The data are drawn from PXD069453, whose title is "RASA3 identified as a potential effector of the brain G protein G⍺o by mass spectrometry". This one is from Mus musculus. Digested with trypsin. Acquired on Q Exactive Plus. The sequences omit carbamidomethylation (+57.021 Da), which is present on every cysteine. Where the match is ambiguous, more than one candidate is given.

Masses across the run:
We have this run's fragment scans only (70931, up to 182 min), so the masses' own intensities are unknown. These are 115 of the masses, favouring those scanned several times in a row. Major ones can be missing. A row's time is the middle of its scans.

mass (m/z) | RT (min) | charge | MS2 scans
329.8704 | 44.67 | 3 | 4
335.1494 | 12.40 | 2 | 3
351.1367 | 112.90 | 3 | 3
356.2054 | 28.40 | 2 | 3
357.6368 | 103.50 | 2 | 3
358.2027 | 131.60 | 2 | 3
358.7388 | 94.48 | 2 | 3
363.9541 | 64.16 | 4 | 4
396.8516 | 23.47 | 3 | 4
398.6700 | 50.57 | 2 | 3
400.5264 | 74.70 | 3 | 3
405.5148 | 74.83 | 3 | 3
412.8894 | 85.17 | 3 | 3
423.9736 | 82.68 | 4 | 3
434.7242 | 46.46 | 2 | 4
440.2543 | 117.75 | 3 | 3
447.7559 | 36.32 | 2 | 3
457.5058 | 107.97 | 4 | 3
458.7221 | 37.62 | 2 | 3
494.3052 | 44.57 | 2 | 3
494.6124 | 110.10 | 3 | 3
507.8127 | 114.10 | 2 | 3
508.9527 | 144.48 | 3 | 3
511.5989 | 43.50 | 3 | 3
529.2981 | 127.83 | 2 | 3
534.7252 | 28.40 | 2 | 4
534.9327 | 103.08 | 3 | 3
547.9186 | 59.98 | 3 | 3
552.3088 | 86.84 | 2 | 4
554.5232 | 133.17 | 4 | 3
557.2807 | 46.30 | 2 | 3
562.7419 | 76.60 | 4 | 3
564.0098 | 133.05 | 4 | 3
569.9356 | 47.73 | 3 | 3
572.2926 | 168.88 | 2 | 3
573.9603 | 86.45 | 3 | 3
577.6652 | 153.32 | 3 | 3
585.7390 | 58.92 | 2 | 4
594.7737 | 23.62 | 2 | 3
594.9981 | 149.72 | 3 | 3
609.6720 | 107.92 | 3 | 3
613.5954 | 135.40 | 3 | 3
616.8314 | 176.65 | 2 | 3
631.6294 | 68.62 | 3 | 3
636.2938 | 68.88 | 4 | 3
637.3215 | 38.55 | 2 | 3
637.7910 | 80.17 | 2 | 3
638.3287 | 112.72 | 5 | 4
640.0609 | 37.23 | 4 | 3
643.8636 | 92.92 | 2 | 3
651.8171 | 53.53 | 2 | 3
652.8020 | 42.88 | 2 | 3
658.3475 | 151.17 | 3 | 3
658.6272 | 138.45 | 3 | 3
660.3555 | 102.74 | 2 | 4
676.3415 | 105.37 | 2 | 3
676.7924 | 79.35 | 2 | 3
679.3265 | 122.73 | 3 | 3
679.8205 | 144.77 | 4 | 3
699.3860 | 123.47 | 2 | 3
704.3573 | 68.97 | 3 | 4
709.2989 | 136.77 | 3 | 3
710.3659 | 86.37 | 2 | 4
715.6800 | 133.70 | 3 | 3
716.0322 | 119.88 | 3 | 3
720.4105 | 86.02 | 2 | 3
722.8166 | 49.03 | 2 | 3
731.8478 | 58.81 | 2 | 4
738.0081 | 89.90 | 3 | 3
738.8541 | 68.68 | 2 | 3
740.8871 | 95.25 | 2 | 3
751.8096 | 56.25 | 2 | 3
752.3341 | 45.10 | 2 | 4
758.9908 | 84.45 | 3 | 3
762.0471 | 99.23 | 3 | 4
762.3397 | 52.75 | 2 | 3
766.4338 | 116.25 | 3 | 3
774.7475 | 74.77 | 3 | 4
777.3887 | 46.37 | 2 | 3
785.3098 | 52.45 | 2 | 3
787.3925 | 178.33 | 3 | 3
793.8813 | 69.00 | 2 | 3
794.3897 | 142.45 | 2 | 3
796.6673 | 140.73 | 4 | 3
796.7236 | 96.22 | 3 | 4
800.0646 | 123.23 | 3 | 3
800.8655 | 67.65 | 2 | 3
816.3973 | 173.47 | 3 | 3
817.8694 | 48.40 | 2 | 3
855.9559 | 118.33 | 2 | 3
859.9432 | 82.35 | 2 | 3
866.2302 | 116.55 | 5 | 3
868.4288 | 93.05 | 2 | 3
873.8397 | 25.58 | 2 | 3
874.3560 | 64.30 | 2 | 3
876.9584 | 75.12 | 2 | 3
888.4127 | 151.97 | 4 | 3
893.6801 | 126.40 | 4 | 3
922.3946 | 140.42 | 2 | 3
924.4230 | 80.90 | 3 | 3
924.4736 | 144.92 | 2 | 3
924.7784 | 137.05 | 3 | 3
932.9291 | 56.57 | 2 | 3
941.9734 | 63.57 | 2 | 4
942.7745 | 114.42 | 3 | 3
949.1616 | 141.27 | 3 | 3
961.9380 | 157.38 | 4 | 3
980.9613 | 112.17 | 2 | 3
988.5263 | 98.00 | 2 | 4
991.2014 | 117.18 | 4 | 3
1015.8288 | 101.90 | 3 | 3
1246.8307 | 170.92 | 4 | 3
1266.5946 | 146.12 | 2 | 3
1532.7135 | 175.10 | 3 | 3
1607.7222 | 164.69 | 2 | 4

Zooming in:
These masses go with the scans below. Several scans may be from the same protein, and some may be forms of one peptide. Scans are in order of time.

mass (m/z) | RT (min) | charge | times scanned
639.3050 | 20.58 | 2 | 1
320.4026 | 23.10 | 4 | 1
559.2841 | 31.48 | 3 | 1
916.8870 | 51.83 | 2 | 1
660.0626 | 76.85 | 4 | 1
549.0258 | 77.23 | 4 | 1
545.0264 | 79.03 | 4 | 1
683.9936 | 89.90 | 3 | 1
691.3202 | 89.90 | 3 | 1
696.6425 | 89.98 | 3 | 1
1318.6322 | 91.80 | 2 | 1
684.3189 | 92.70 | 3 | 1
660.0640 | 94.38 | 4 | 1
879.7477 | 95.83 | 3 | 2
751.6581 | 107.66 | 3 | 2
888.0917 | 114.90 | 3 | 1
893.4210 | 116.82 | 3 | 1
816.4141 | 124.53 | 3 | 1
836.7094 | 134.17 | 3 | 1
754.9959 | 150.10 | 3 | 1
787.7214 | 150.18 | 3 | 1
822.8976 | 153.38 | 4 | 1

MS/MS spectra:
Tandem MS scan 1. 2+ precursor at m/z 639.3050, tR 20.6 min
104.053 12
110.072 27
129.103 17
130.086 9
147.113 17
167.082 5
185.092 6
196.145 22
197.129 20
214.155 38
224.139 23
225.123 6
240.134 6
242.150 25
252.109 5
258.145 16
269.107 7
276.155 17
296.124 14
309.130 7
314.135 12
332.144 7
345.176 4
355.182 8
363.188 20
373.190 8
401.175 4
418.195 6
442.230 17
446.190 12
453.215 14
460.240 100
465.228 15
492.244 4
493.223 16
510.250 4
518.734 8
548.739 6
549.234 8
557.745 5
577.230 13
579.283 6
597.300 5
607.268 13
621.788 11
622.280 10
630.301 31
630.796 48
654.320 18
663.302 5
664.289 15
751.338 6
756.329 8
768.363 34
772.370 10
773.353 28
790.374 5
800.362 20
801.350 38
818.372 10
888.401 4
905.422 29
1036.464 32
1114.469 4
Fragment assignments: 147.113 -> y1 +K, 276.155 -> y2 +E, 363.188 -> y3 +S, 460.240 -> y4 +P, 597.300 -> y5 +H, 654.320 -> y6 +G, 768.363 -> y7 +N, 905.422 -> y8 +H, 453.215 -> y8++, 1036.464 -> y9 +M, 518.734 -> y9++, 242.150 -> b2 +QL, 373.190 -> b3 +M, 510.250 -> b4 +H, 818.372 -> b7 +NGH, 129.103 -> y1-H2O, 130.086 -> y1-NH3, 258.145 -> y2-H2O, 345.176 -> y3-H2O, 442.230 -> y4-H2O, 579.283 -> y5-H2O, 751.338 -> y7-NH3, 888.401 -> y8-NH3, 224.139 -> b2-H2O, 225.123 -> b2-NH3, 355.182 -> b3-H2O, 492.244 -> b4-H2O, 493.223 -> b4-NH3, 607.268 -> b5-NH3, 663.302 -> b6-H2O, 664.289 -> b6-NH3, 800.362 -> b7-H2O, 801.350 -> b7-NH3, 401.175 -> b7-NH3++, 1114.469 -> b10-NH3, 557.745 -> b10-NH3++, 214.155 -> a2, 790.374 -> a7, 630.301 -> precursor-H2O++, 630.796 -> precursor-NH3++, 167.082 -> PS-H2O internal, 185.092 -> PS internal, 252.109 -> HN internal, 269.107 -> MH internal, 296.124 -> PSE-H2O internal, 309.130 -> HNG internal, 314.135 -> PSE internal, 446.190 -> HNGH internal, 104.053 -> imm M, 110.072 -> imm H
Ranking:
#1 QLMHNGHPSEK (prob. 99%)
Source protein: Spectrin beta chain, non-erythrocytic 1 (Sptbn1, Q62261)

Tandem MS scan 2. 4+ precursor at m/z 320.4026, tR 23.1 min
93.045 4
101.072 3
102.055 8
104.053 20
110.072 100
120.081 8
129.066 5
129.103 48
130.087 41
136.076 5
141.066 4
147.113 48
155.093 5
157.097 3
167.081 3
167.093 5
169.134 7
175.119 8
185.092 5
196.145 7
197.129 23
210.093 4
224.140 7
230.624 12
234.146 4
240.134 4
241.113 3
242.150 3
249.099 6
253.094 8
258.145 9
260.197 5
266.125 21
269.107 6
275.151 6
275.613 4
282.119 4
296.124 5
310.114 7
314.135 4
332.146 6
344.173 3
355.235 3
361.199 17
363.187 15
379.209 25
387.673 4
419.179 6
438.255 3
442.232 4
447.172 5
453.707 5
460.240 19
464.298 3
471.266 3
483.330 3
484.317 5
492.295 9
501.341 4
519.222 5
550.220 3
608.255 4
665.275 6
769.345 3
Compared with scan 1, this peptide measures about 0.99 Da heavier. Shared peaks include that scan's b2, y1, y3 and y4. Moved by the same mass, divided by the ion's charge: scan 1's y7 to 769.345, y8++ to 453.707, y9++ to 519.222.
Fragment assignments: 147.113 -> y1 +K, 363.187 -> y3 +SE, 460.240 -> y4 +P, 230.624 -> y4++, 769.345 -> y7 +N(+0.98)GH, 453.707 -> y8++ +H, 519.222 -> y9++ +M, 242.150 -> b2 +QL, 129.103 -> y1-H2O, 130.087 -> y1-NH3, 258.145 -> y2-H2O, 442.232 -> y4-H2O, 224.140 -> b2-H2O, 608.255 -> b5-NH3, 665.275 -> b6-NH3, 101.072 -> a1, 157.097 -> PS-CO internal, 167.081 -> PS-H2O internal, 185.092 -> PS internal, 241.113 -> MH-CO internal, 253.094 -> HN(+0.98) internal, 269.107 -> MH internal, 296.124 -> PSE-H2O internal, 310.114 -> HN(+0.98)G internal, 314.135 -> PSE internal, 447.172 -> HN(+0.98)GH internal, 102.055 -> imm E, 104.053 -> imm M, 110.072 -> imm H
Ranking:
#1 QLMHN(+0.98)GHPSEK (prob. 95%)
Source protein: Spectrin beta chain, non-erythrocytic 1 (Sptbn1, Q62261)

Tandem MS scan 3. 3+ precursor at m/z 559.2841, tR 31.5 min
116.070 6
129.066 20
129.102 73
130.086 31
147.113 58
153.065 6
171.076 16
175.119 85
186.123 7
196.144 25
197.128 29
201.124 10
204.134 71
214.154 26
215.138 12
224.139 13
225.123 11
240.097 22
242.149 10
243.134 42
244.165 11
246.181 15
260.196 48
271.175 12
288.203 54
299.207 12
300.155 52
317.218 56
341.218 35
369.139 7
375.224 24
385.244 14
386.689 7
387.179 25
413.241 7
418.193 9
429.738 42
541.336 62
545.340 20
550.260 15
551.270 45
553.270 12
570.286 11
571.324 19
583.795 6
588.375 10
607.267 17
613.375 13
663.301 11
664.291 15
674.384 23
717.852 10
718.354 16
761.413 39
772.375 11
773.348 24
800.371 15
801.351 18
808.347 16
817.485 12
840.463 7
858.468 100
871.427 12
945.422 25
Compared with scan 1, this peptide measures about 398.24 Da heavier. Recurring here: scan 1's b2. Shifted by that mass, divided by the ion's charge: scan 1's y1 to 545.340 (y4 here), y2 to 674.384 (y5 here), y3 to 761.413 (y6 here), y4 to 858.468 (y7 here), y9++ to 717.852 (y12++ here).
Fragment assignments: 175.119 -> y1 +R, 288.203 -> y2 +I, 545.340 -> y4 +KE, 674.384 -> y5 +E, 761.413 -> y6 +S, 858.468 -> y7 +P, 429.738 -> y7++, 583.795 -> y10++ +NGH, 717.852 -> y12++ +MH, 242.149 -> b2 +QL, 271.175 -> y2-NH3, 840.463 -> y7-H2O, 224.139 -> b2-H2O, 225.123 -> b2-NH3, 607.267 -> b5-NH3, 663.301 -> b6-H2O, 664.291 -> b6-NH3, 801.351 -> b7-NH3, 214.154 -> a2, 718.354 -> y12++ 13C
Ranking:
#1 QLMHNGHPSEKEIR (prob. 99%)
Source protein: Spectrin beta chain, non-erythrocytic 1 (Sptbn1, Q62261)

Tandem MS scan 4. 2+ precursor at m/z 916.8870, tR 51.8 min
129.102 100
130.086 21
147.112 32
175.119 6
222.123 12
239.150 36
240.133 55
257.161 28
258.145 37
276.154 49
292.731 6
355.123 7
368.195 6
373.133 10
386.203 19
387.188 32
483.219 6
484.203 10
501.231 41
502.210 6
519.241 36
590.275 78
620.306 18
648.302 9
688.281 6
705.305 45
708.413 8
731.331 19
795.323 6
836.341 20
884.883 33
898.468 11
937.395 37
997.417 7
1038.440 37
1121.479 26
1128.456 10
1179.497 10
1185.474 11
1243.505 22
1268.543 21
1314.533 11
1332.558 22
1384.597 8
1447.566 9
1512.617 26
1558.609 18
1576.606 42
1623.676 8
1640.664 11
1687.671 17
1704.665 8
Fragment assignments: 147.112 -> y1 +K, 276.154 -> y2 +E, 519.241 -> y4 +NE, 590.275 -> y5 +A, 705.305 -> y6 +D, 836.341 -> y7 +M, 937.395 -> y8 +T, 1038.440 -> y9 +T, 1185.474 -> y10 +M(+15.99), 1332.558 -> y11 +F, 1447.566 -> y12 +D, 1576.606 -> y13 +E, 1704.665 -> y14 +Q, 257.161 -> b2 +KQ, 386.203 -> b3 +E, 501.231 -> b4 +D, 648.302 -> b5 +F, 795.323 -> b6 +M(+15.99), 997.417 -> b8 +TT, 1128.456 -> b9 +M, 1243.505 -> b10 +D, 1314.533 -> b11 +A, 129.102 -> y1-H2O, 130.086 -> y1-NH3, 258.145 -> y2-H2O, 387.188 -> y3-H2O, 502.210 -> y4-NH3, 688.281 -> y6-NH3, 1121.479 -> y10-CH4SO, 1268.543 -> y11-CH4SO, 1512.617 -> y13-CH4SO, 1558.609 -> y13-H2O, 1640.664 -> y14-CH4SO, 1687.671 -> y14-NH3, 239.150 -> b2-H2O, 240.133 -> b2-NH3, 368.195 -> b3-H2O, 483.219 -> b4-H2O, 484.203 -> b4-NH3, 731.331 -> b6-CH4SO, 1179.497 -> b10-CH4SO, 620.306 -> a5, 884.883 -> precursor-CH4SO++, 355.123 -> QED-H2O internal, 373.133 -> QED internal
Ranking:
#1 KQEDFM(+15.99)TTMDANEEK (prob. 99%)
Source protein: Spectrin beta chain, non-erythrocytic 1 (Sptbn1, Q62261)

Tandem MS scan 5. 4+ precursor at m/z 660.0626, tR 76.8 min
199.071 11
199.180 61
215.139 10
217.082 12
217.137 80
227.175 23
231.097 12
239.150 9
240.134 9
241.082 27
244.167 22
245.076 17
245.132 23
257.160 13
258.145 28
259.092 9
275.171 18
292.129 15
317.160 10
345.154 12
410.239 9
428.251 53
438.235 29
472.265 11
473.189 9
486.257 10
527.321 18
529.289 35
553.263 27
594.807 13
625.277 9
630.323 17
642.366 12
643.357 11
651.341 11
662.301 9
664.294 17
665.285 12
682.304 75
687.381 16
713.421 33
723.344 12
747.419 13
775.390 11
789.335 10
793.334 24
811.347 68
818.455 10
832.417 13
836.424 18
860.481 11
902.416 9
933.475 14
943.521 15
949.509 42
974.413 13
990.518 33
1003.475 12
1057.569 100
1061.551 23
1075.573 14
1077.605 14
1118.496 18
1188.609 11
Fragment assignments: 275.171 -> y2 +QK, 438.235 -> y3 +Y, 553.263 -> y4 +D, 682.304 -> y5 +E, 811.347 -> y6 +E, 974.413 -> y7 +Y, 227.175 -> b2 +LL, 836.424 -> b7, 949.509 -> b8 +I, 1077.605 -> b9 +K, 775.390 -> b13++, 832.417 -> b14++ +N, 257.160 -> y2-H2O, 258.145 -> y2-NH3, 664.294 -> y5-H2O, 793.334 -> y6-H2O, 199.180 -> a2, 473.189 -> N(+0.98)EID internal, 486.257 -> IKN(+0.98)E internal
Ranking:
#1 LLTQHENIKN(+0.98)EIDNYEEDYQK (prob. 75%)
#2 LLTQHENIKNEIDN(+0.98)YEEDYQK (prob. 15%)
The site of the modification is ambiguous.
Source protein: Spectrin beta chain, non-erythrocytic 1 (Sptbn1, Q62261)

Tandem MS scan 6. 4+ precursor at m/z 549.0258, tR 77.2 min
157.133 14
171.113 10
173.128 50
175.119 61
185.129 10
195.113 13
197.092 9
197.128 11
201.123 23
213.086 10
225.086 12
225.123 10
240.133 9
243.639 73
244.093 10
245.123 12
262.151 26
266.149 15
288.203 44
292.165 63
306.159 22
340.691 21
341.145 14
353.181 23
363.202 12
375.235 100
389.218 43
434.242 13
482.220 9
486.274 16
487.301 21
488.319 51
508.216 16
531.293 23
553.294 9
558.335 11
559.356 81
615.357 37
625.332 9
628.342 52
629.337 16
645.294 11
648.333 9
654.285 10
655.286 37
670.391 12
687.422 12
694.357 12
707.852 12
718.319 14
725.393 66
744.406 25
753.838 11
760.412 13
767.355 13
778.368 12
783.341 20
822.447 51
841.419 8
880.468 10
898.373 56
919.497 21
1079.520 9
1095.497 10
Fragment assignments: 175.119 -> y1 +R, 262.151 -> y2 +S, 375.235 -> y3 +L, 488.319 -> y4 +I, 559.356 -> y5 +A, 1095.497 -> b9, 654.285 -> b11++ +PD, 718.319 -> b12++ +Q, 753.838 -> b13++ +A, 245.123 -> y2-NH3, 670.391 -> y6-NH3, 225.086 -> b2-H2O, 482.220 -> b4-H2O, 341.145 -> PDQ internal
Ranking:
#1 (+42.01)-EAEKLESEHPDQAQAILSR (prob. 90%)
Source protein: Spectrin beta chain, non-erythrocytic 1 (Sptbn1, Q62261)

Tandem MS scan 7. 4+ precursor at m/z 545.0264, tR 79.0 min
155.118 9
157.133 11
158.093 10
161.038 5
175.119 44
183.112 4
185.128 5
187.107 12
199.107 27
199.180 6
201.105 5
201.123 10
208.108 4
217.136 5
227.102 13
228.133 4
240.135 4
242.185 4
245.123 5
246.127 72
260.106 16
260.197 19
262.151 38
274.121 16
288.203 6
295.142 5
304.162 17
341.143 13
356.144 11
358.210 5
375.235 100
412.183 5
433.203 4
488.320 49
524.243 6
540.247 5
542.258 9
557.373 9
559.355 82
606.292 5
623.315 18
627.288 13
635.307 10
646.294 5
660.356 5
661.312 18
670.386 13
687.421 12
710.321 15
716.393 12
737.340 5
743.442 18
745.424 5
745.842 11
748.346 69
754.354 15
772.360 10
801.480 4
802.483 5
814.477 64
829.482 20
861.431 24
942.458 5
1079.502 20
Compared with scan 6, the neutral mass is about 16.00 Da lighter. Shared peaks include that scan's y1, y2, y3, y4 and y5. Moved by the same mass, divided by the ion's charge: that scan's b9 to 1079.502, b11++ to 646.294, b12++ to 710.321, b13++ to 745.842.
Fragment assignments: 175.119 -> y1 +R, 262.151 -> y2 +S, 375.235 -> y3 +L, 488.320 -> y4 +I, 559.355 -> y5 +A, 687.421 -> y6 +Q, 227.102 -> b2 +(+26.02)-EA, 356.144 -> b3 +E, 1079.502 -> b9, 646.294 -> b11++ +PD, 710.321 -> b12++ +Q, 745.842 -> b13++ +A, 158.093 -> y1-NH3, 245.123 -> y2-NH3, 358.210 -> y3-NH3, 670.386 -> y6-NH3, 199.107 -> a2, 157.133 -> AI-CO internal, 183.112 -> LS-H2O internal, 185.128 -> AI internal, 201.123 -> LS internal, 242.185 -> KL internal, 341.143 -> PDQ internal, 412.183 -> PDQA internal
Ranking:
#1 (+26.02)-EAEKLESEHPDQAQAILSR (prob. 90%)
Source protein: Spectrin beta chain, non-erythrocytic 1 (Sptbn1, Q62261)

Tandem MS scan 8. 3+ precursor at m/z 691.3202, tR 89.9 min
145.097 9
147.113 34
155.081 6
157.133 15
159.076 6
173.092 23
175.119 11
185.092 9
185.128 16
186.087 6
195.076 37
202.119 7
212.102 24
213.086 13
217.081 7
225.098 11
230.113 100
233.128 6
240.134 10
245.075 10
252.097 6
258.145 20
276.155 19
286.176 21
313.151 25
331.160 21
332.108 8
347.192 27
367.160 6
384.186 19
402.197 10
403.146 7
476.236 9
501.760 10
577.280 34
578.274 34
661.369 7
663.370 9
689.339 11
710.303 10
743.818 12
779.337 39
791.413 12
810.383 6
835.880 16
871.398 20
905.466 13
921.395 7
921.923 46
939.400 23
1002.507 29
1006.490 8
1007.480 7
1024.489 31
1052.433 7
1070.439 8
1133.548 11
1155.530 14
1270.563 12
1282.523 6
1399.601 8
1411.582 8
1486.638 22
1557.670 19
Fragment assignments: 147.113 -> y1 +K, 276.155 -> y2 +E, 347.192 -> y3 +A, 476.236 -> y4 +E, 577.280 -> y5 +T, 791.413 -> y7 +TL, 1002.507 -> y9 +PN, 501.760 -> y9++, 1133.548 -> y10 +M, 1270.563 -> y11 +D(+21.98), 1399.601 -> y12 +E, 1486.638 -> y13 +S, 743.818 -> y13++, 1557.670 -> y14 +A, 779.337 -> y14++, 835.880 -> y15++ +I, 871.398 -> y16++ +A, 921.923 -> y17++ +T, 230.113 -> b2 +TQ, 331.160 -> b3 +T, 402.197 -> b4 +A, 939.400 -> b9, 1070.439 -> b10 +M, 258.145 -> y2-H2O, 212.102 -> b2-H2O, 213.086 -> b2-NH3, 313.151 -> b3-H2O, 384.186 -> b4-H2O, 921.395 -> b9-H2O, 1052.433 -> b10-H2O, 202.119 -> a2, 145.097 -> TA-CO internal, 155.081 -> TA-H2O internal, 157.133 -> AI-CO internal, 159.076 -> AS internal, 173.092 -> TA internal, 185.128 -> AI internal, 217.081 -> SE internal, 286.176 -> TAI internal
Ranking:
#1 TQTAIASEDMPNTLTEAEK plus a sodium ion in place of a proton (+21.982 Da), site not determined (prob. 90%)
Source protein: Spectrin beta chain, non-erythrocytic 1 (Sptbn1, Q62261)

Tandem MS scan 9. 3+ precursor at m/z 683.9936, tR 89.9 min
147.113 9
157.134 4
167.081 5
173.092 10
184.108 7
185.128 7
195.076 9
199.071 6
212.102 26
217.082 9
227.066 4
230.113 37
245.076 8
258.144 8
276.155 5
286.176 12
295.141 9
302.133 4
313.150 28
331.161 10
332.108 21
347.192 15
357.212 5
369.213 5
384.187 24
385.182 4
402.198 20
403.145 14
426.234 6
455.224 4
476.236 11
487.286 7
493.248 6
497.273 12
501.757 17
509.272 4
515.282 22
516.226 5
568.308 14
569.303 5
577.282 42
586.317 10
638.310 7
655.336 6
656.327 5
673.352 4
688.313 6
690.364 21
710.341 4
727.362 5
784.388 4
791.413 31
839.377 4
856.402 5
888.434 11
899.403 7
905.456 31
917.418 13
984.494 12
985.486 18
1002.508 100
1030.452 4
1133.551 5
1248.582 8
Compared with scan 8, this peptide measures about 21.98 Da lighter. Recurring here: that scan's y2, y3, y4, y5, y7, y9, y9++ and y10. Moved by the same mass: scan 8's b9 to 917.418, y11 to 1248.582.
Fragment assignments: 147.113 -> y1 +K, 276.155 -> y2 +E, 347.192 -> y3 +A, 476.236 -> y4 +E, 577.282 -> y5 +T, 690.364 -> y6 +L, 791.413 -> y7 +T, 905.456 -> y8 +N, 1002.508 -> y9 +P, 501.757 -> y9++, 1133.551 -> y10 +M, 1248.582 -> y11 +D, 230.113 -> b2 +TQ, 331.161 -> b3 +T, 402.198 -> b4 +A, 515.282 -> b5 +I, 586.317 -> b6 +A, 673.352 -> b7 +S, 917.418 -> b9 +ED, 258.144 -> y2-H2O, 888.434 -> y8-NH3, 984.494 -> y9-H2O, 985.486 -> y9-NH3, 493.248 -> y9-NH3++, 212.102 -> b2-H2O, 313.150 -> b3-H2O, 384.187 -> b4-H2O, 497.273 -> b5-H2O, 568.308 -> b6-H2O, 655.336 -> b7-H2O, 656.327 -> b7-NH3, 784.388 -> b8-H2O, 899.403 -> b9-H2O, 1030.452 -> b10-H2O, 487.286 -> a5, 157.134 -> AI-CO internal, 173.092 -> TA internal, 185.128 -> AI internal, 199.071 -> SE-H2O internal, 217.082 -> SE internal, 227.066 -> ED-H2O internal, 245.076 -> ED internal, 286.176 -> TAI internal, 302.133 -> TEA internal, 332.108 -> SED internal, 357.212 -> TAIA internal, 403.145 -> ASED internal, 426.234 -> PNTL internal
Ranking:
#1 TQTAIASEDMPNTLTEAEK (prob. 99%)
Source protein: Spectrin beta chain, non-erythrocytic 1 (Sptbn1, Q62261)

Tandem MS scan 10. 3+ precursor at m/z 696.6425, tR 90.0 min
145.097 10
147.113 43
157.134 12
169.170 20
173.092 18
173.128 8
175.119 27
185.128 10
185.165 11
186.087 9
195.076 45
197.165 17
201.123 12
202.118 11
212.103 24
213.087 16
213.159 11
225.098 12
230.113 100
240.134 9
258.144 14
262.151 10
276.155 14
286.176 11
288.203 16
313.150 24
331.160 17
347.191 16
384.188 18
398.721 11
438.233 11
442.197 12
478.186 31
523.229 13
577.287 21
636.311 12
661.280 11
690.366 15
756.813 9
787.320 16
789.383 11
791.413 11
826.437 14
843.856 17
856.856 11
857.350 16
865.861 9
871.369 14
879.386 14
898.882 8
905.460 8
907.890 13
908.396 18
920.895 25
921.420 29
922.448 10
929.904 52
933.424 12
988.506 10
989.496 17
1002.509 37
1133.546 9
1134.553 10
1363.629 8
Against scan 9, the neutral mass is about 37.95 Da heavier. Recurring here: that scan's y2, y3, y5, y6, y7, y8, y9 and y10.
Fragment assignments: 147.113 -> y1 +K, 276.155 -> y2 +E, 347.191 -> y3 +A, 577.287 -> y5 +TE, 690.366 -> y6 +L, 791.413 -> y7 +T, 905.460 -> y8 +N, 1002.509 -> y9 +P, 1133.546 -> y10 +M, 787.320 -> y14++, 843.856 -> y15++ +I, 879.386 -> y16++ +A, 929.904 -> y17++ +T, 230.113 -> b2 +TQ, 331.160 -> b3 +T, 258.144 -> y2-H2O, 920.895 -> y17-H2O++, 212.103 -> b2-H2O, 213.087 -> b2-NH3, 313.150 -> b3-H2O, 384.188 -> b4-H2O, 202.118 -> a2, 145.097 -> TA-CO internal, 157.134 -> AI-CO internal, 173.092 -> TA internal, 185.128 -> AI internal, 286.176 -> TAI internal, 1134.553 -> y10 13C
Ranking:
#1 TQTAIASEDMPNTLTEAEK with a calcium ion in place of two protons (+37.947 Da); the site is not settled (prob. 90%)
Source protein: Spectrin beta chain, non-erythrocytic 1 (Sptbn1, Q62261)

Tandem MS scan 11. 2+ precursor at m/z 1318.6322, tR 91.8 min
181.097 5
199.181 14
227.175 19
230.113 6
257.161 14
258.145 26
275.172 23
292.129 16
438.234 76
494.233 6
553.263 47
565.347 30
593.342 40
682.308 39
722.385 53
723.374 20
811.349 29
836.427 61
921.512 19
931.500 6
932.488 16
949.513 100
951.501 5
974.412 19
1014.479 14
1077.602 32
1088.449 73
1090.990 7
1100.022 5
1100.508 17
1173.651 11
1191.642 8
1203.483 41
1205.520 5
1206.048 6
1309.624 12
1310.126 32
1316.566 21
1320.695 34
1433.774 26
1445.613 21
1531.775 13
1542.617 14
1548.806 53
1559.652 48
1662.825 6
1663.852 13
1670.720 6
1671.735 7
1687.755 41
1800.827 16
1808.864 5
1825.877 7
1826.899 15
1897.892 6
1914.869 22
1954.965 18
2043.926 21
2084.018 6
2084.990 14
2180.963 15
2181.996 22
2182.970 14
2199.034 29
Fragment assignments: 275.172 -> y2 +QK, 438.234 -> y3 +Y, 553.263 -> y4 +D, 682.308 -> y5 +E, 811.349 -> y6 +E, 974.412 -> y7 +Y, 1088.449 -> y8 +N, 1203.483 -> y9 +D, 1316.566 -> y10 +I, 1445.613 -> y11 +E, 1559.652 -> y12 +N, 1687.755 -> y13 +K, 1800.827 -> y14 +I, 1914.869 -> y15 +N, 2043.926 -> y16 +E, 2180.963 -> y17 +H, 1090.990 -> y17++, 227.175 -> b2 +LL, 593.342 -> b5 +TQH, 722.385 -> b6 +E, 836.427 -> b7 +N, 949.513 -> b8 +I, 1077.602 -> b9 +K, 1191.642 -> b10 +N, 1320.695 -> b11 +E, 1433.774 -> b12 +I, 1548.806 -> b13 +D, 1662.825 -> b14 +N, 1825.877 -> b15 +Y, 1954.965 -> b16 +E, 2084.018 -> b17 +E, 2199.034 -> b18 +D, 1100.022 -> b18++, 257.161 -> y2-H2O, 258.145 -> y2-NH3, 1542.617 -> y12-NH3, 1670.720 -> y13-NH3, 931.500 -> b8-H2O, 932.488 -> b8-NH3, 1173.651 -> b10-H2O, 1531.775 -> b13-NH3, 1808.864 -> b15-NH3, 2181.996 -> b18-NH3, 199.181 -> a2, 565.347 -> a5, 921.512 -> a8, 1309.624 -> precursor-H2O++, 1310.126 -> precursor-NH3++, 230.113 -> TQ internal, 292.129 -> YQ internal, 494.233 -> HENI internal, 1671.735 -> y13-NH3 13C
Ranking:
#1 LLTQHENIKNEIDNYEEDYQK (prob. 99%)
Source protein: Spectrin beta chain, non-erythrocytic 1 (Sptbn1, Q62261)

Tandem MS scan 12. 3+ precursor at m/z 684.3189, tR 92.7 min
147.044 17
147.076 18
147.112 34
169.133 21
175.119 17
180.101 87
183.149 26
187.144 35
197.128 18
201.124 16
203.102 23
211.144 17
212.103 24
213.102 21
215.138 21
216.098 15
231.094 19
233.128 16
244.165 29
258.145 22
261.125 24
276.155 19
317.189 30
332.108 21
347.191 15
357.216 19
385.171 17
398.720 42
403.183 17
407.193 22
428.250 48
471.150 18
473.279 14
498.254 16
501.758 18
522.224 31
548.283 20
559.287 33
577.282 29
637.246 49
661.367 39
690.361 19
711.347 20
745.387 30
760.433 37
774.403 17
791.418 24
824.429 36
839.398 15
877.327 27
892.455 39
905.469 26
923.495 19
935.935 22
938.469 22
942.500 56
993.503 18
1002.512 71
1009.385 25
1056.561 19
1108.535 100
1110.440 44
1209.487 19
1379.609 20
Relative to scan 9, the neutral mass is about 0.98 Da heavier. The peaks in common include that scan's y2, y3, y5, y6, y7, y8, y9 and y9++. Shifted by that mass: scan 9's b2 to 231.094, b4 to 403.183.
Fragment assignments: 147.112 -> y1 +K, 276.155 -> y2 +E, 347.191 -> y3 +A, 577.282 -> y5 +TE, 690.361 -> y6 +L, 791.418 -> y7 +T, 905.469 -> y8 +N, 1002.512 -> y9 +P, 501.758 -> y9++, 231.094 -> b2 +TQ(+0.98), 403.183 -> b4 +TA, 258.145 -> y2-H2O, 774.403 -> y7-NH3, 385.171 -> b4-H2O, 498.254 -> b5-H2O, 203.102 -> a2, 332.108 -> SED internal, 357.216 -> TAIA internal
Ranking:
#1 TQ(+0.98)TAIASEDMPNTLTEAEK (prob. 95%)
Source protein: Spectrin beta chain, non-erythrocytic 1 (Sptbn1, Q62261)

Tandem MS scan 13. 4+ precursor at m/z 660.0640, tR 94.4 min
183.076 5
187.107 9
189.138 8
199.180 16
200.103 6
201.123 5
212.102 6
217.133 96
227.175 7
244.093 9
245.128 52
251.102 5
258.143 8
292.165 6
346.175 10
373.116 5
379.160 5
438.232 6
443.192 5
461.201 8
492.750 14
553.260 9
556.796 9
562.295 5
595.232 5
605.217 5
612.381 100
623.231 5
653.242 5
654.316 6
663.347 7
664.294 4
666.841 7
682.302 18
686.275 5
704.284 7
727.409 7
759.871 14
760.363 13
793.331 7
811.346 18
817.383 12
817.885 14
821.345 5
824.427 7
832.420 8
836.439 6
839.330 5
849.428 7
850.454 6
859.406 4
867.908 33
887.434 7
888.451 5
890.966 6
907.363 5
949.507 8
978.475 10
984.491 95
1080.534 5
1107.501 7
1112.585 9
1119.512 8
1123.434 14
Fragment assignments: 438.232 -> y3 +YQK, 553.260 -> y4 +D, 682.302 -> y5 +E, 811.346 -> y6 +E, 227.175 -> b2 +LL, 949.507 -> b8, 832.420 -> b14++, 978.475 -> b16++ +YE, 258.143 -> y2-NH3, 664.294 -> y5-H2O, 793.331 -> y6-H2O, 199.180 -> a2
Ranking:
#1 LLTQHENIKN(+0.98)EIDNYEEDYQK (prob. 45%)
#2 LLTQHENIKNEIDN(+0.98)YEEDYQK (prob. 35%)
The site of the modification is ambiguous.
Source protein: Spectrin beta chain, non-erythrocytic 1 (Sptbn1, Q62261), if the peptide is right

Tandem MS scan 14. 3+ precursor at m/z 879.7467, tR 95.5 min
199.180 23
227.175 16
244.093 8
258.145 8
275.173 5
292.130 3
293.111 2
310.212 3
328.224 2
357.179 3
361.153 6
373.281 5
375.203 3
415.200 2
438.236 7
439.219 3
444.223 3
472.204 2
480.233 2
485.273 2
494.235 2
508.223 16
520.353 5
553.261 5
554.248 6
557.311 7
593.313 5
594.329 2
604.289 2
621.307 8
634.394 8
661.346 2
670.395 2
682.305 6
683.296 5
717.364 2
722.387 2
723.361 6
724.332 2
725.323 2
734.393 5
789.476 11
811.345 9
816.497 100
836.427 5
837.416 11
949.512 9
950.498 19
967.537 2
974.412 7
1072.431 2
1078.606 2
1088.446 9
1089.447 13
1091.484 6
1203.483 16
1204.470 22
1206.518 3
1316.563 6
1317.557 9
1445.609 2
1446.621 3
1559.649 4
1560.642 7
Compared with scan 11, this peptide measures about 0.97 Da heavier. The peaks in common include that scan's y5, y6, y7, y8, y9, y10, y11 and y12. Moved by the same mass, divided by the ion's charge: that scan's b8 to 950.498, y17++ to 1091.484.
Fragment assignments: 275.173 -> y2 +QK, 438.236 -> y3 +Y, 553.261 -> y4 +D, 682.305 -> y5 +E, 811.345 -> y6 +E, 974.412 -> y7 +Y, 1088.446 -> y8 +N, 1203.483 -> y9 +D, 1316.563 -> y10 +I, 1445.609 -> y11 +E, 1559.649 -> y12 +N, 1091.484 -> y17++, 227.175 -> b2 +LL, 328.224 -> b3 +T, 722.387 -> b6 +QHE, 837.416 -> b7 +N(+0.98), 950.498 -> b8 +I, 1078.606 -> b9 +K, 661.346 -> b11++ +NE, 258.145 -> y2-NH3, 310.212 -> b3-H2O, 199.180 -> a2, 357.179 -> NEI internal, 472.204 -> NEID internal, 485.273 -> IKNE internal, 1089.447 -> y8 13C, 1317.557 -> y10 13C, 1446.621 -> y11 13C, 1560.642 -> y12 13C
Ranking:
#1 LLTQHEN(+0.98)IKNEIDNYEEDYQK (prob. 55%)
#2 LLTQHENIKN(+0.98)EIDNYEEDYQK (prob. 25%)
#3 LLTQ(+0.98)HENIKNEIDNYEEDYQK (prob. 5%)
The site of the modification is ambiguous.
Source protein: Spectrin beta chain, non-erythrocytic 1 (Sptbn1, Q62261)

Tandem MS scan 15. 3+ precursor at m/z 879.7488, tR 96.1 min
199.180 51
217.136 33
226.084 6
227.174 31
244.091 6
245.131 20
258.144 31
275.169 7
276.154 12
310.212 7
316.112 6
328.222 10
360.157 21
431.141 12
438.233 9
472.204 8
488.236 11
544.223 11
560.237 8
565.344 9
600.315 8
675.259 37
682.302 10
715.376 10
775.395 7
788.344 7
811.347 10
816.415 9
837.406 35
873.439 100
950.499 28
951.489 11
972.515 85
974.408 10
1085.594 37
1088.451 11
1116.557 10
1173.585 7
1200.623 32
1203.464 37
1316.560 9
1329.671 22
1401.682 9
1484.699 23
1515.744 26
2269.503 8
Compared with scan 11, this peptide measures about 0.97 Da heavier. Recurring here: that scan's b2, y2, y3, y5, y6, y7, y8 and y10. Moved by the same mass: that scan's b7 to 837.406, b8 to 950.499.
Fragment assignments: 275.169 -> y2 +QK, 438.233 -> y3 +Y, 682.302 -> y5 +ED, 811.347 -> y6 +E, 974.408 -> y7 +Y, 1088.451 -> y8 +N, 1316.560 -> y10 +ID, 227.174 -> b2 +LL, 328.222 -> b3 +T, 837.406 -> b7, 950.499 -> b8 +I, 775.395 -> b13++, 258.144 -> y2-NH3, 310.212 -> b3-H2O, 199.180 -> a2, 472.204 -> NEID internal
Ranking:
#1 LLTQHEN(+0.98)IKNEIDNYEEDYQK (prob. 75%)
#2 LLTQ(+0.98)HENIKNEIDNYEEDYQK (prob. 20%)
The site of the modification is ambiguous.
Source protein: Spectrin beta chain, non-erythrocytic 1 (Sptbn1, Q62261)

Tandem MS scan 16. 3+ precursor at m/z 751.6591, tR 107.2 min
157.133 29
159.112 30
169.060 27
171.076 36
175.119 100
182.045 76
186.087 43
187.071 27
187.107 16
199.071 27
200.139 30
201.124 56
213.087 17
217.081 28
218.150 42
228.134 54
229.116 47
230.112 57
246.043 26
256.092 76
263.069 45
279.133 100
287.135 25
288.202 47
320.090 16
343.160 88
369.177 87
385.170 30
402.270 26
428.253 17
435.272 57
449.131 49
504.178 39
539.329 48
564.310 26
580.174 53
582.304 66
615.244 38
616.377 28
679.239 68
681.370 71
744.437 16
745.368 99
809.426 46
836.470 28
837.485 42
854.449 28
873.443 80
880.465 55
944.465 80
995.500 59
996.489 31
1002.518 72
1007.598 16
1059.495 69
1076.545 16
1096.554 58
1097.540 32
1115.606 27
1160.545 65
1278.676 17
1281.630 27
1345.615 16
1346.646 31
Fragment assignments: 175.119 -> y1 +R, 288.202 -> y2 +L, 435.272 -> y3 +F, 582.304 -> y4 +M(+15.99), 745.368 -> y5 +Y, 944.465 -> y7 +AQ, 1059.495 -> y8 +D, 1160.545 -> y9 +T, 1345.615 -> y11 +GQ, 263.069 -> b2 +DM(+15.99), 320.090 -> b3 +G, 449.131 -> b4 +E, 580.174 -> b5 +M, 679.239 -> b6 +V, 681.370 -> y5-CH4SO, 809.426 -> y6-CH4SO, 880.465 -> y7-CH4SO, 199.071 -> b2-CH4SO, 256.092 -> b3-CH4SO, 615.244 -> b6-CH4SO, 287.135 -> TQG internal
Ranking:
#1 DM(+15.99)GEMVTQGQTDAQYM(+15.99)FLR (prob. 99%)
Source protein: Spectrin beta chain, non-erythrocytic 1 (Sptbn1, Q62261)

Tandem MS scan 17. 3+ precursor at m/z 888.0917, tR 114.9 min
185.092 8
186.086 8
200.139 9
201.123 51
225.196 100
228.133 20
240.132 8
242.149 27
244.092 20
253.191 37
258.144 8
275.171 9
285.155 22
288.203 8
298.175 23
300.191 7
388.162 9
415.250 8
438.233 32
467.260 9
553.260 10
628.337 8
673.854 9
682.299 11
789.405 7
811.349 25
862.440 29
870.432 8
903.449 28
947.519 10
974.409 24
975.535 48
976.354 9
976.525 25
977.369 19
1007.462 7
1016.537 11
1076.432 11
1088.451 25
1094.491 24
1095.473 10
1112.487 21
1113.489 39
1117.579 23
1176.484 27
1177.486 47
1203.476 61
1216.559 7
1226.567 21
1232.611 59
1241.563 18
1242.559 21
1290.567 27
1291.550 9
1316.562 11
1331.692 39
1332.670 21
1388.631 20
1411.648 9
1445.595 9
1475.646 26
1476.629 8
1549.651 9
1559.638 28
Against scan 11, the neutral mass is about 26.00 Da heavier. Shared peaks include scan 11's y5, y6, y7, y8, y9, y10, y11 and y12. Shifted by that mass: that scan's b7 to 862.440.
Fragment assignments: 275.171 -> y2 +QK, 438.233 -> y3 +Y, 553.260 -> y4 +D, 682.299 -> y5 +E, 811.349 -> y6 +E, 974.409 -> y7 +Y, 1088.451 -> y8 +N, 1203.476 -> y9 +D, 1316.562 -> y10 +I, 1445.595 -> y11 +E, 1559.638 -> y12 +N, 253.191 -> b2 +(+26.02)-LL, 862.440 -> b7, 673.854 -> b11++, 258.144 -> y2-NH3, 225.196 -> a2
Ranking:
#1 (+26.02)-LLTQHENIKNEIDNYEEDYQK (prob. 85%)
Source protein: Spectrin beta chain, non-erythrocytic 1 (Sptbn1, Q62261)

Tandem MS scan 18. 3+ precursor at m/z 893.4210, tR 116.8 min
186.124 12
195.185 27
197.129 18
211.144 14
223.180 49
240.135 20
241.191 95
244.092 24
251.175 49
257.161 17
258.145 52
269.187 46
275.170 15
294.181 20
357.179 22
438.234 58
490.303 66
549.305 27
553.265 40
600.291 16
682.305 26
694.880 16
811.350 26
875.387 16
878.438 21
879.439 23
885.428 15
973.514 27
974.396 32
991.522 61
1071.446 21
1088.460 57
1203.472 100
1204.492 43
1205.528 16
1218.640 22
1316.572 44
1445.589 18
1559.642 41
Against scan 11, this peptide measures about 41.99 Da heavier. Shared peaks include scan 11's y5, y6, y7, y8, y9, y10, y11 and y12. Moved by the same mass: that scan's b7 to 878.438, b8 to 991.522.
Fragment assignments: 275.170 -> y2 +QK, 438.234 -> y3 +Y, 553.265 -> y4 +D, 682.305 -> y5 +E, 811.350 -> y6 +E, 974.396 -> y7 +Y, 1088.460 -> y8 +N, 1203.472 -> y9 +D, 1316.572 -> y10 +I, 1445.589 -> y11 +E, 1559.642 -> y12 +N, 1205.528 -> y19++, 269.187 -> b2 +(+42.01)-LL, 878.438 -> b7, 991.522 -> b8 +I, 257.161 -> y2-H2O, 258.145 -> y2-NH3, 1071.446 -> y8-NH3, 251.175 -> b2-H2O, 973.514 -> b8-H2O, 241.191 -> a2, 244.092 -> EN internal, 357.179 -> ENI internal, 879.439 -> b7 13C
Ranking:
#1 (+42.01)-LLTQHENIKNEIDNYEEDYQK (prob. 85%)
Source protein: Spectrin beta chain, non-erythrocytic 1 (Sptbn1, Q62261)

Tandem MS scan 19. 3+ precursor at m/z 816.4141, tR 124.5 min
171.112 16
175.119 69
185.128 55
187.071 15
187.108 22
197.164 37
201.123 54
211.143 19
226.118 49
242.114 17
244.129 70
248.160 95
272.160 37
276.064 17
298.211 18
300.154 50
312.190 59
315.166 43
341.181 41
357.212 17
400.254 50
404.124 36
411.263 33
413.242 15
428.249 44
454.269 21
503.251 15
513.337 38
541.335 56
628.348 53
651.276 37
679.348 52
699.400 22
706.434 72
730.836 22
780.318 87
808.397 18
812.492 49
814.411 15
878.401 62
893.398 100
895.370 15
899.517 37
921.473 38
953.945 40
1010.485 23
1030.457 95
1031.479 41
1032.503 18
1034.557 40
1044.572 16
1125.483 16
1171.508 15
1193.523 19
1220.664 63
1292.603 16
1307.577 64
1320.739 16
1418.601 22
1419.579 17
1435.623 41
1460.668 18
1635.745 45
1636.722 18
Fragment assignments: 248.160 -> y2 +TK, 651.276 -> y5 +CNE, 780.318 -> y6 +E, 893.398 -> y7 +L, 1030.457 -> y8 +H, 1193.523 -> y9 +Y, 1307.577 -> y10 +N, 1435.623 -> y11 +Q, 1635.745 -> y13 +SI, 953.945 -> y16++ +SAL, 1010.485 -> y17++ +L, 244.129 -> b2 +KD, 315.166 -> b3 +A, 428.249 -> b4 +L, 541.335 -> b5 +L, 699.400 -> b7 +SA, 812.492 -> b8 +L, 899.517 -> b9 +S, 1418.601 -> y11-NH3, 226.118 -> b2-H2O, 400.254 -> a4, 513.337 -> a5, 185.128 -> AL internal, 187.071 -> DA internal, 201.123 -> LS internal, 272.160 -> LSA internal, 298.211 -> ALL internal, 300.154 -> DAL internal, 404.124 -> ECN internal
Ranking:
#1 KDALLSALSIQNYHLECNETK (prob. 99%)
Source protein: Spectrin beta chain, non-erythrocytic 1 (Sptbn1, Q62261)

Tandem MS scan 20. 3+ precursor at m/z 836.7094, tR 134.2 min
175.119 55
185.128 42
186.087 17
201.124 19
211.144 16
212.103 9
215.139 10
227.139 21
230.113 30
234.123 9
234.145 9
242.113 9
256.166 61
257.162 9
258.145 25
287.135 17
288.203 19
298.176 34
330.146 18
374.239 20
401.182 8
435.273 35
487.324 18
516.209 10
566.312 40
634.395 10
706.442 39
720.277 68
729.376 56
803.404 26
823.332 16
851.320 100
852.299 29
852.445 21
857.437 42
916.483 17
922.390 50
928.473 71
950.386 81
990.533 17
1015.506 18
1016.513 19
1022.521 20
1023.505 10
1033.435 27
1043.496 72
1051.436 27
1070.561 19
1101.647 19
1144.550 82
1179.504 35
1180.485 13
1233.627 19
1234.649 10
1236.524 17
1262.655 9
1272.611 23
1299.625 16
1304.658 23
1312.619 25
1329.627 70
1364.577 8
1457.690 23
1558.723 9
Against scan 16, the neutral mass is about 255.15 Da heavier. The peaks in common include that scan's y1, y2 and y3.
Fragment assignments: 175.119 -> y1 +R, 288.203 -> y2 +L, 435.273 -> y3 +F, 566.312 -> y4 +M, 729.376 -> y5 +Y, 857.437 -> y6 +Q, 928.473 -> y7 +A, 1043.496 -> y8 +D, 1144.550 -> y9 +T, 1272.611 -> y10 +Q, 1329.627 -> y11 +G, 1457.690 -> y12 +Q, 1558.723 -> y13 +T, 720.277 -> b6, 851.320 -> b7 +M, 950.386 -> b8 +V, 1051.436 -> b9 +T, 1179.504 -> b10 +Q, 1236.524 -> b11 +G, 1364.577 -> b12 +Q, 1312.619 -> y11-NH3, 516.209 -> b4-H2O, 1033.435 -> b9-H2O, 823.332 -> a7, 922.390 -> a8, 186.087 -> QG internal, 201.124 -> VT internal, 212.103 -> TQ-H2O internal, 230.113 -> TQ internal, 287.135 -> TQG internal
Ranking:
#1 MRDMGEMVTQGQTDAQYMFLR (prob. 99%)
Source protein: Spectrin beta chain, non-erythrocytic 1 (Sptbn1, Q62261)

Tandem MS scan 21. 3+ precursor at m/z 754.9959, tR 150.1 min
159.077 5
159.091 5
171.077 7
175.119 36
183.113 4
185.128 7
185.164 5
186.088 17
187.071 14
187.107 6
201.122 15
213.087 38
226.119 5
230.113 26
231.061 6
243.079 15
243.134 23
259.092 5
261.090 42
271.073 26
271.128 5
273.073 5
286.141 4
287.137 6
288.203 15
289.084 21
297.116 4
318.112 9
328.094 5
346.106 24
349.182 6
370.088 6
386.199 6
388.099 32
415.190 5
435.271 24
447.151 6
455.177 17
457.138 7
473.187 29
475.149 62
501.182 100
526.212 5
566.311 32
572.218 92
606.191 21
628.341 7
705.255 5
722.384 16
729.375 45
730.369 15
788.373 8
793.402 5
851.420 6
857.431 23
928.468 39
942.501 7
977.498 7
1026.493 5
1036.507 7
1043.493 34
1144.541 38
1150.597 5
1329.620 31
Against scan 16, the neutral mass is about 10.01 Da heavier. Recurring here: that scan's y1, y2 and y3.
Fragment assignments: 175.119 -> y1 +R, 288.203 -> y2 +L, 435.271 -> y3 +F, 566.311 -> y4 +M, 729.375 -> y5 +Y, 857.431 -> y6 +Q, 928.468 -> y7 +A, 1043.493 -> y8 +D, 1144.541 -> y9 +T, 1329.620 -> y11 +GQ, 289.084 -> b2 +(+42.01)-DM, 346.106 -> b3 +G, 475.149 -> b4 +E, 606.191 -> b5 +M, 705.255 -> b6 +V, 271.073 -> b2-H2O, 328.094 -> b3-H2O, 457.138 -> b4-H2O, 261.090 -> a2, 318.112 -> a3, 447.151 -> a4, 159.077 -> GE-CO internal, 183.113 -> VT-H2O internal, 186.088 -> QG internal, 187.071 -> GE internal, 201.122 -> VT internal, 230.113 -> TQ internal, 287.137 -> TQG internal, 415.190 -> TQGQ internal
Ranking:
#1 (+42.01)-DMGEMVTQGQTDAQYMFLR (prob. 80%)
Source protein: Spectrin beta chain, non-erythrocytic 1 (Sptbn1, Q62261), if the peptide is right

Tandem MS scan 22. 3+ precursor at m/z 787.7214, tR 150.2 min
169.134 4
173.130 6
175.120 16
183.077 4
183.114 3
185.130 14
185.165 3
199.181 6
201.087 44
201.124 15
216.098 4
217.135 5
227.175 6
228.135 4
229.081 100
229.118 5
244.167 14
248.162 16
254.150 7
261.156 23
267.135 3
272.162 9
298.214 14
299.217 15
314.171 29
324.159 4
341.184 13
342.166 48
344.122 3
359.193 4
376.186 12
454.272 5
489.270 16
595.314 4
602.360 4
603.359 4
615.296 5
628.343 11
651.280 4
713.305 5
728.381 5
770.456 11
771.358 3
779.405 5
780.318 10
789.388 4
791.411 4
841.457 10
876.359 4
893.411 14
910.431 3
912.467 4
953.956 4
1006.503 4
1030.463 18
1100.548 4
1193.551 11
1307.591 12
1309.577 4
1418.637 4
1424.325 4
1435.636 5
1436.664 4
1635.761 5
Against scan 19, this peptide measures about 86.08 Da lighter. Shared peaks include scan 19's y5, y6, y7, y8, y10, y11, y13 and y16++. Shifted by that mass: scan 19's b3 to 229.081 (b2 here), b4 to 342.166 (b3 here).
Fragment assignments: 248.162 -> y2 +TK, 651.280 -> y5 +CNE, 780.318 -> y6 +E, 893.411 -> y7 +L, 1030.463 -> y8 +H, 1307.591 -> y10 +NY, 1435.636 -> y11 +Q, 1635.761 -> y13 +SI, 910.431 -> y15++ +AL, 953.956 -> y16++ +S, 229.081 -> b2 +(+42.01)-DA, 342.166 -> b3 +L, 791.411 -> b14++, 359.193 -> y3-H2O, 324.159 -> b3-H2O, 595.314 -> b6-H2O, 201.087 -> a2, 314.171 -> a3, 173.130 -> LS-CO internal, 183.114 -> LS-H2O internal, 185.130 -> AL internal, 199.181 -> LL-CO internal, 201.124 -> LS internal, 227.175 -> LL internal, 254.150 -> LSA-H2O internal, 272.162 -> LSA internal, 298.214 -> ALL internal
Ranking:
#1 (+42.01)-DALLSALSIQNYHLECNETK (prob. 85%)
Source protein: Spectrin beta chain, non-erythrocytic 1 (Sptbn1, Q62261)

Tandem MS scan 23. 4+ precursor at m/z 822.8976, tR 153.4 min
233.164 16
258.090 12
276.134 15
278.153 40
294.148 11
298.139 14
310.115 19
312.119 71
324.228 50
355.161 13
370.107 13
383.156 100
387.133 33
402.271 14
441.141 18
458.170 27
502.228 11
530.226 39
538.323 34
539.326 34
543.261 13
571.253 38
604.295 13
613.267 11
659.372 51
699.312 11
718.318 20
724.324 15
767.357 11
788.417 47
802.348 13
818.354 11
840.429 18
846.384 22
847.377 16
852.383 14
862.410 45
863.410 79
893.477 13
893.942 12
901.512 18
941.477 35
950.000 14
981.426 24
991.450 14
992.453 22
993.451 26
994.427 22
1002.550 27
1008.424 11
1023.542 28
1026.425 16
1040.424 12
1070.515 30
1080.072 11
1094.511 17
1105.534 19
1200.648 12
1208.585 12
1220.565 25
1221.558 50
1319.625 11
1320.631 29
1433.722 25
Fragment assignments: 402.271 -> y4, 659.372 -> y7 +GAE, 788.417 -> y8 +E, 1002.550 -> y10 +TL, 1200.648 -> y12 +PT, 312.119 -> b3 +(-17.03)-QAE, 383.156 -> b4 +A, 530.226 -> b5 +F, 941.477 -> y18-NH3++, 355.161 -> a4, 502.228 -> a5
Ranking:
#1 (-17.03)-QAEAFLNNQEYVLAHTEM(+15.99)PTTLEGAEAAIK (prob. 90%)
Source protein: Spectrin beta chain, non-erythrocytic 1 (Sptbn1, Q62261)

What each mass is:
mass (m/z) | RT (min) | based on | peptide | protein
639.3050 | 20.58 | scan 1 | QLMHNGHPSEK | Sptbn1
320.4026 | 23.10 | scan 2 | QLMHN(+0.98)GHPSEK | Sptbn1
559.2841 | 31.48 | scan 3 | QLMHNGHPSEKEIR | Sptbn1
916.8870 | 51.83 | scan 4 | KQEDFM(+15.99)TTMDANEEK | Sptbn1
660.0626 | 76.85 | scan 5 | LLTQHENIKN(+0.98)EIDNYEEDYQK (site uncertain) | Sptbn1
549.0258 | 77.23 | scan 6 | (+42.01)-EAEKLESEHPDQAQAILSR | Sptbn1
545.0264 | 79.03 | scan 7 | (+26.02)-EAEKLESEHPDQAQAILSR | Sptbn1
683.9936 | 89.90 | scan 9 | TQTAIASEDMPNTLTEAEK | Sptbn1
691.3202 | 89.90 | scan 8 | TQTAIASEDMPNTLTEAEK and a sodium ion in place of a proton (+21.982 Da), position not fixed by the fragments | Sptbn1
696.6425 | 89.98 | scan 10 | TQTAIASEDMPNTLTEAEK and a calcium ion in place of two protons (+37.947 Da), position not fixed by the fragments | Sptbn1
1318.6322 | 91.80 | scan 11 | LLTQHENIKNEIDNYEEDYQK | Sptbn1
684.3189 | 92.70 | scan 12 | TQ(+0.98)TAIASEDMPNTLTEAEK | Sptbn1
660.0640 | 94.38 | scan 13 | LLTQHENIKN(+0.98)EIDNYEEDYQK (only a guess) | Sptbn1, if the peptide is right
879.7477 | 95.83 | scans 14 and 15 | LLTQHEN(+0.98)IKNEIDNYEEDYQK (site uncertain) | Sptbn1
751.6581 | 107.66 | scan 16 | DM(+15.99)GEMVTQGQTDAQYM(+15.99)FLR | Sptbn1
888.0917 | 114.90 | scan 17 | (+26.02)-LLTQHENIKNEIDNYEEDYQK | Sptbn1
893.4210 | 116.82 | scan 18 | (+42.01)-LLTQHENIKNEIDNYEEDYQK | Sptbn1
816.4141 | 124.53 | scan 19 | KDALLSALSIQNYHLECNETK | Sptbn1
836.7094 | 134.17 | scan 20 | MRDMGEMVTQGQTDAQYMFLR | Sptbn1
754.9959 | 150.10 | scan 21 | (+42.01)-DMGEMVTQGQTDAQYMFLR (uncertain) | Sptbn1, if the peptide is right
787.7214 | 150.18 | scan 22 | (+42.01)-DALLSALSIQNYHLECNETK | Sptbn1
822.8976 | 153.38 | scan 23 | (-17.03)-QAEAFLNNQEYVLAHTEM(+15.99)PTTLEGAEAAIK | Sptbn1

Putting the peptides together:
- Scans 1, 2, 3, 4, 5, 6, 7, 8, 9, 10, 11, 12, 14, 15, 16, 17, 18, 19, 20, 22 and 23: 11 peptides of Spectrin beta chain, non-erythrocytic 1 (Sptbn1, Q62261). These scans cover residues 914-927, 948-968, 1018-1036, 1081-1141 and 1180-1224 of its 2363 residues. Scans 13 and 21 may belong here too.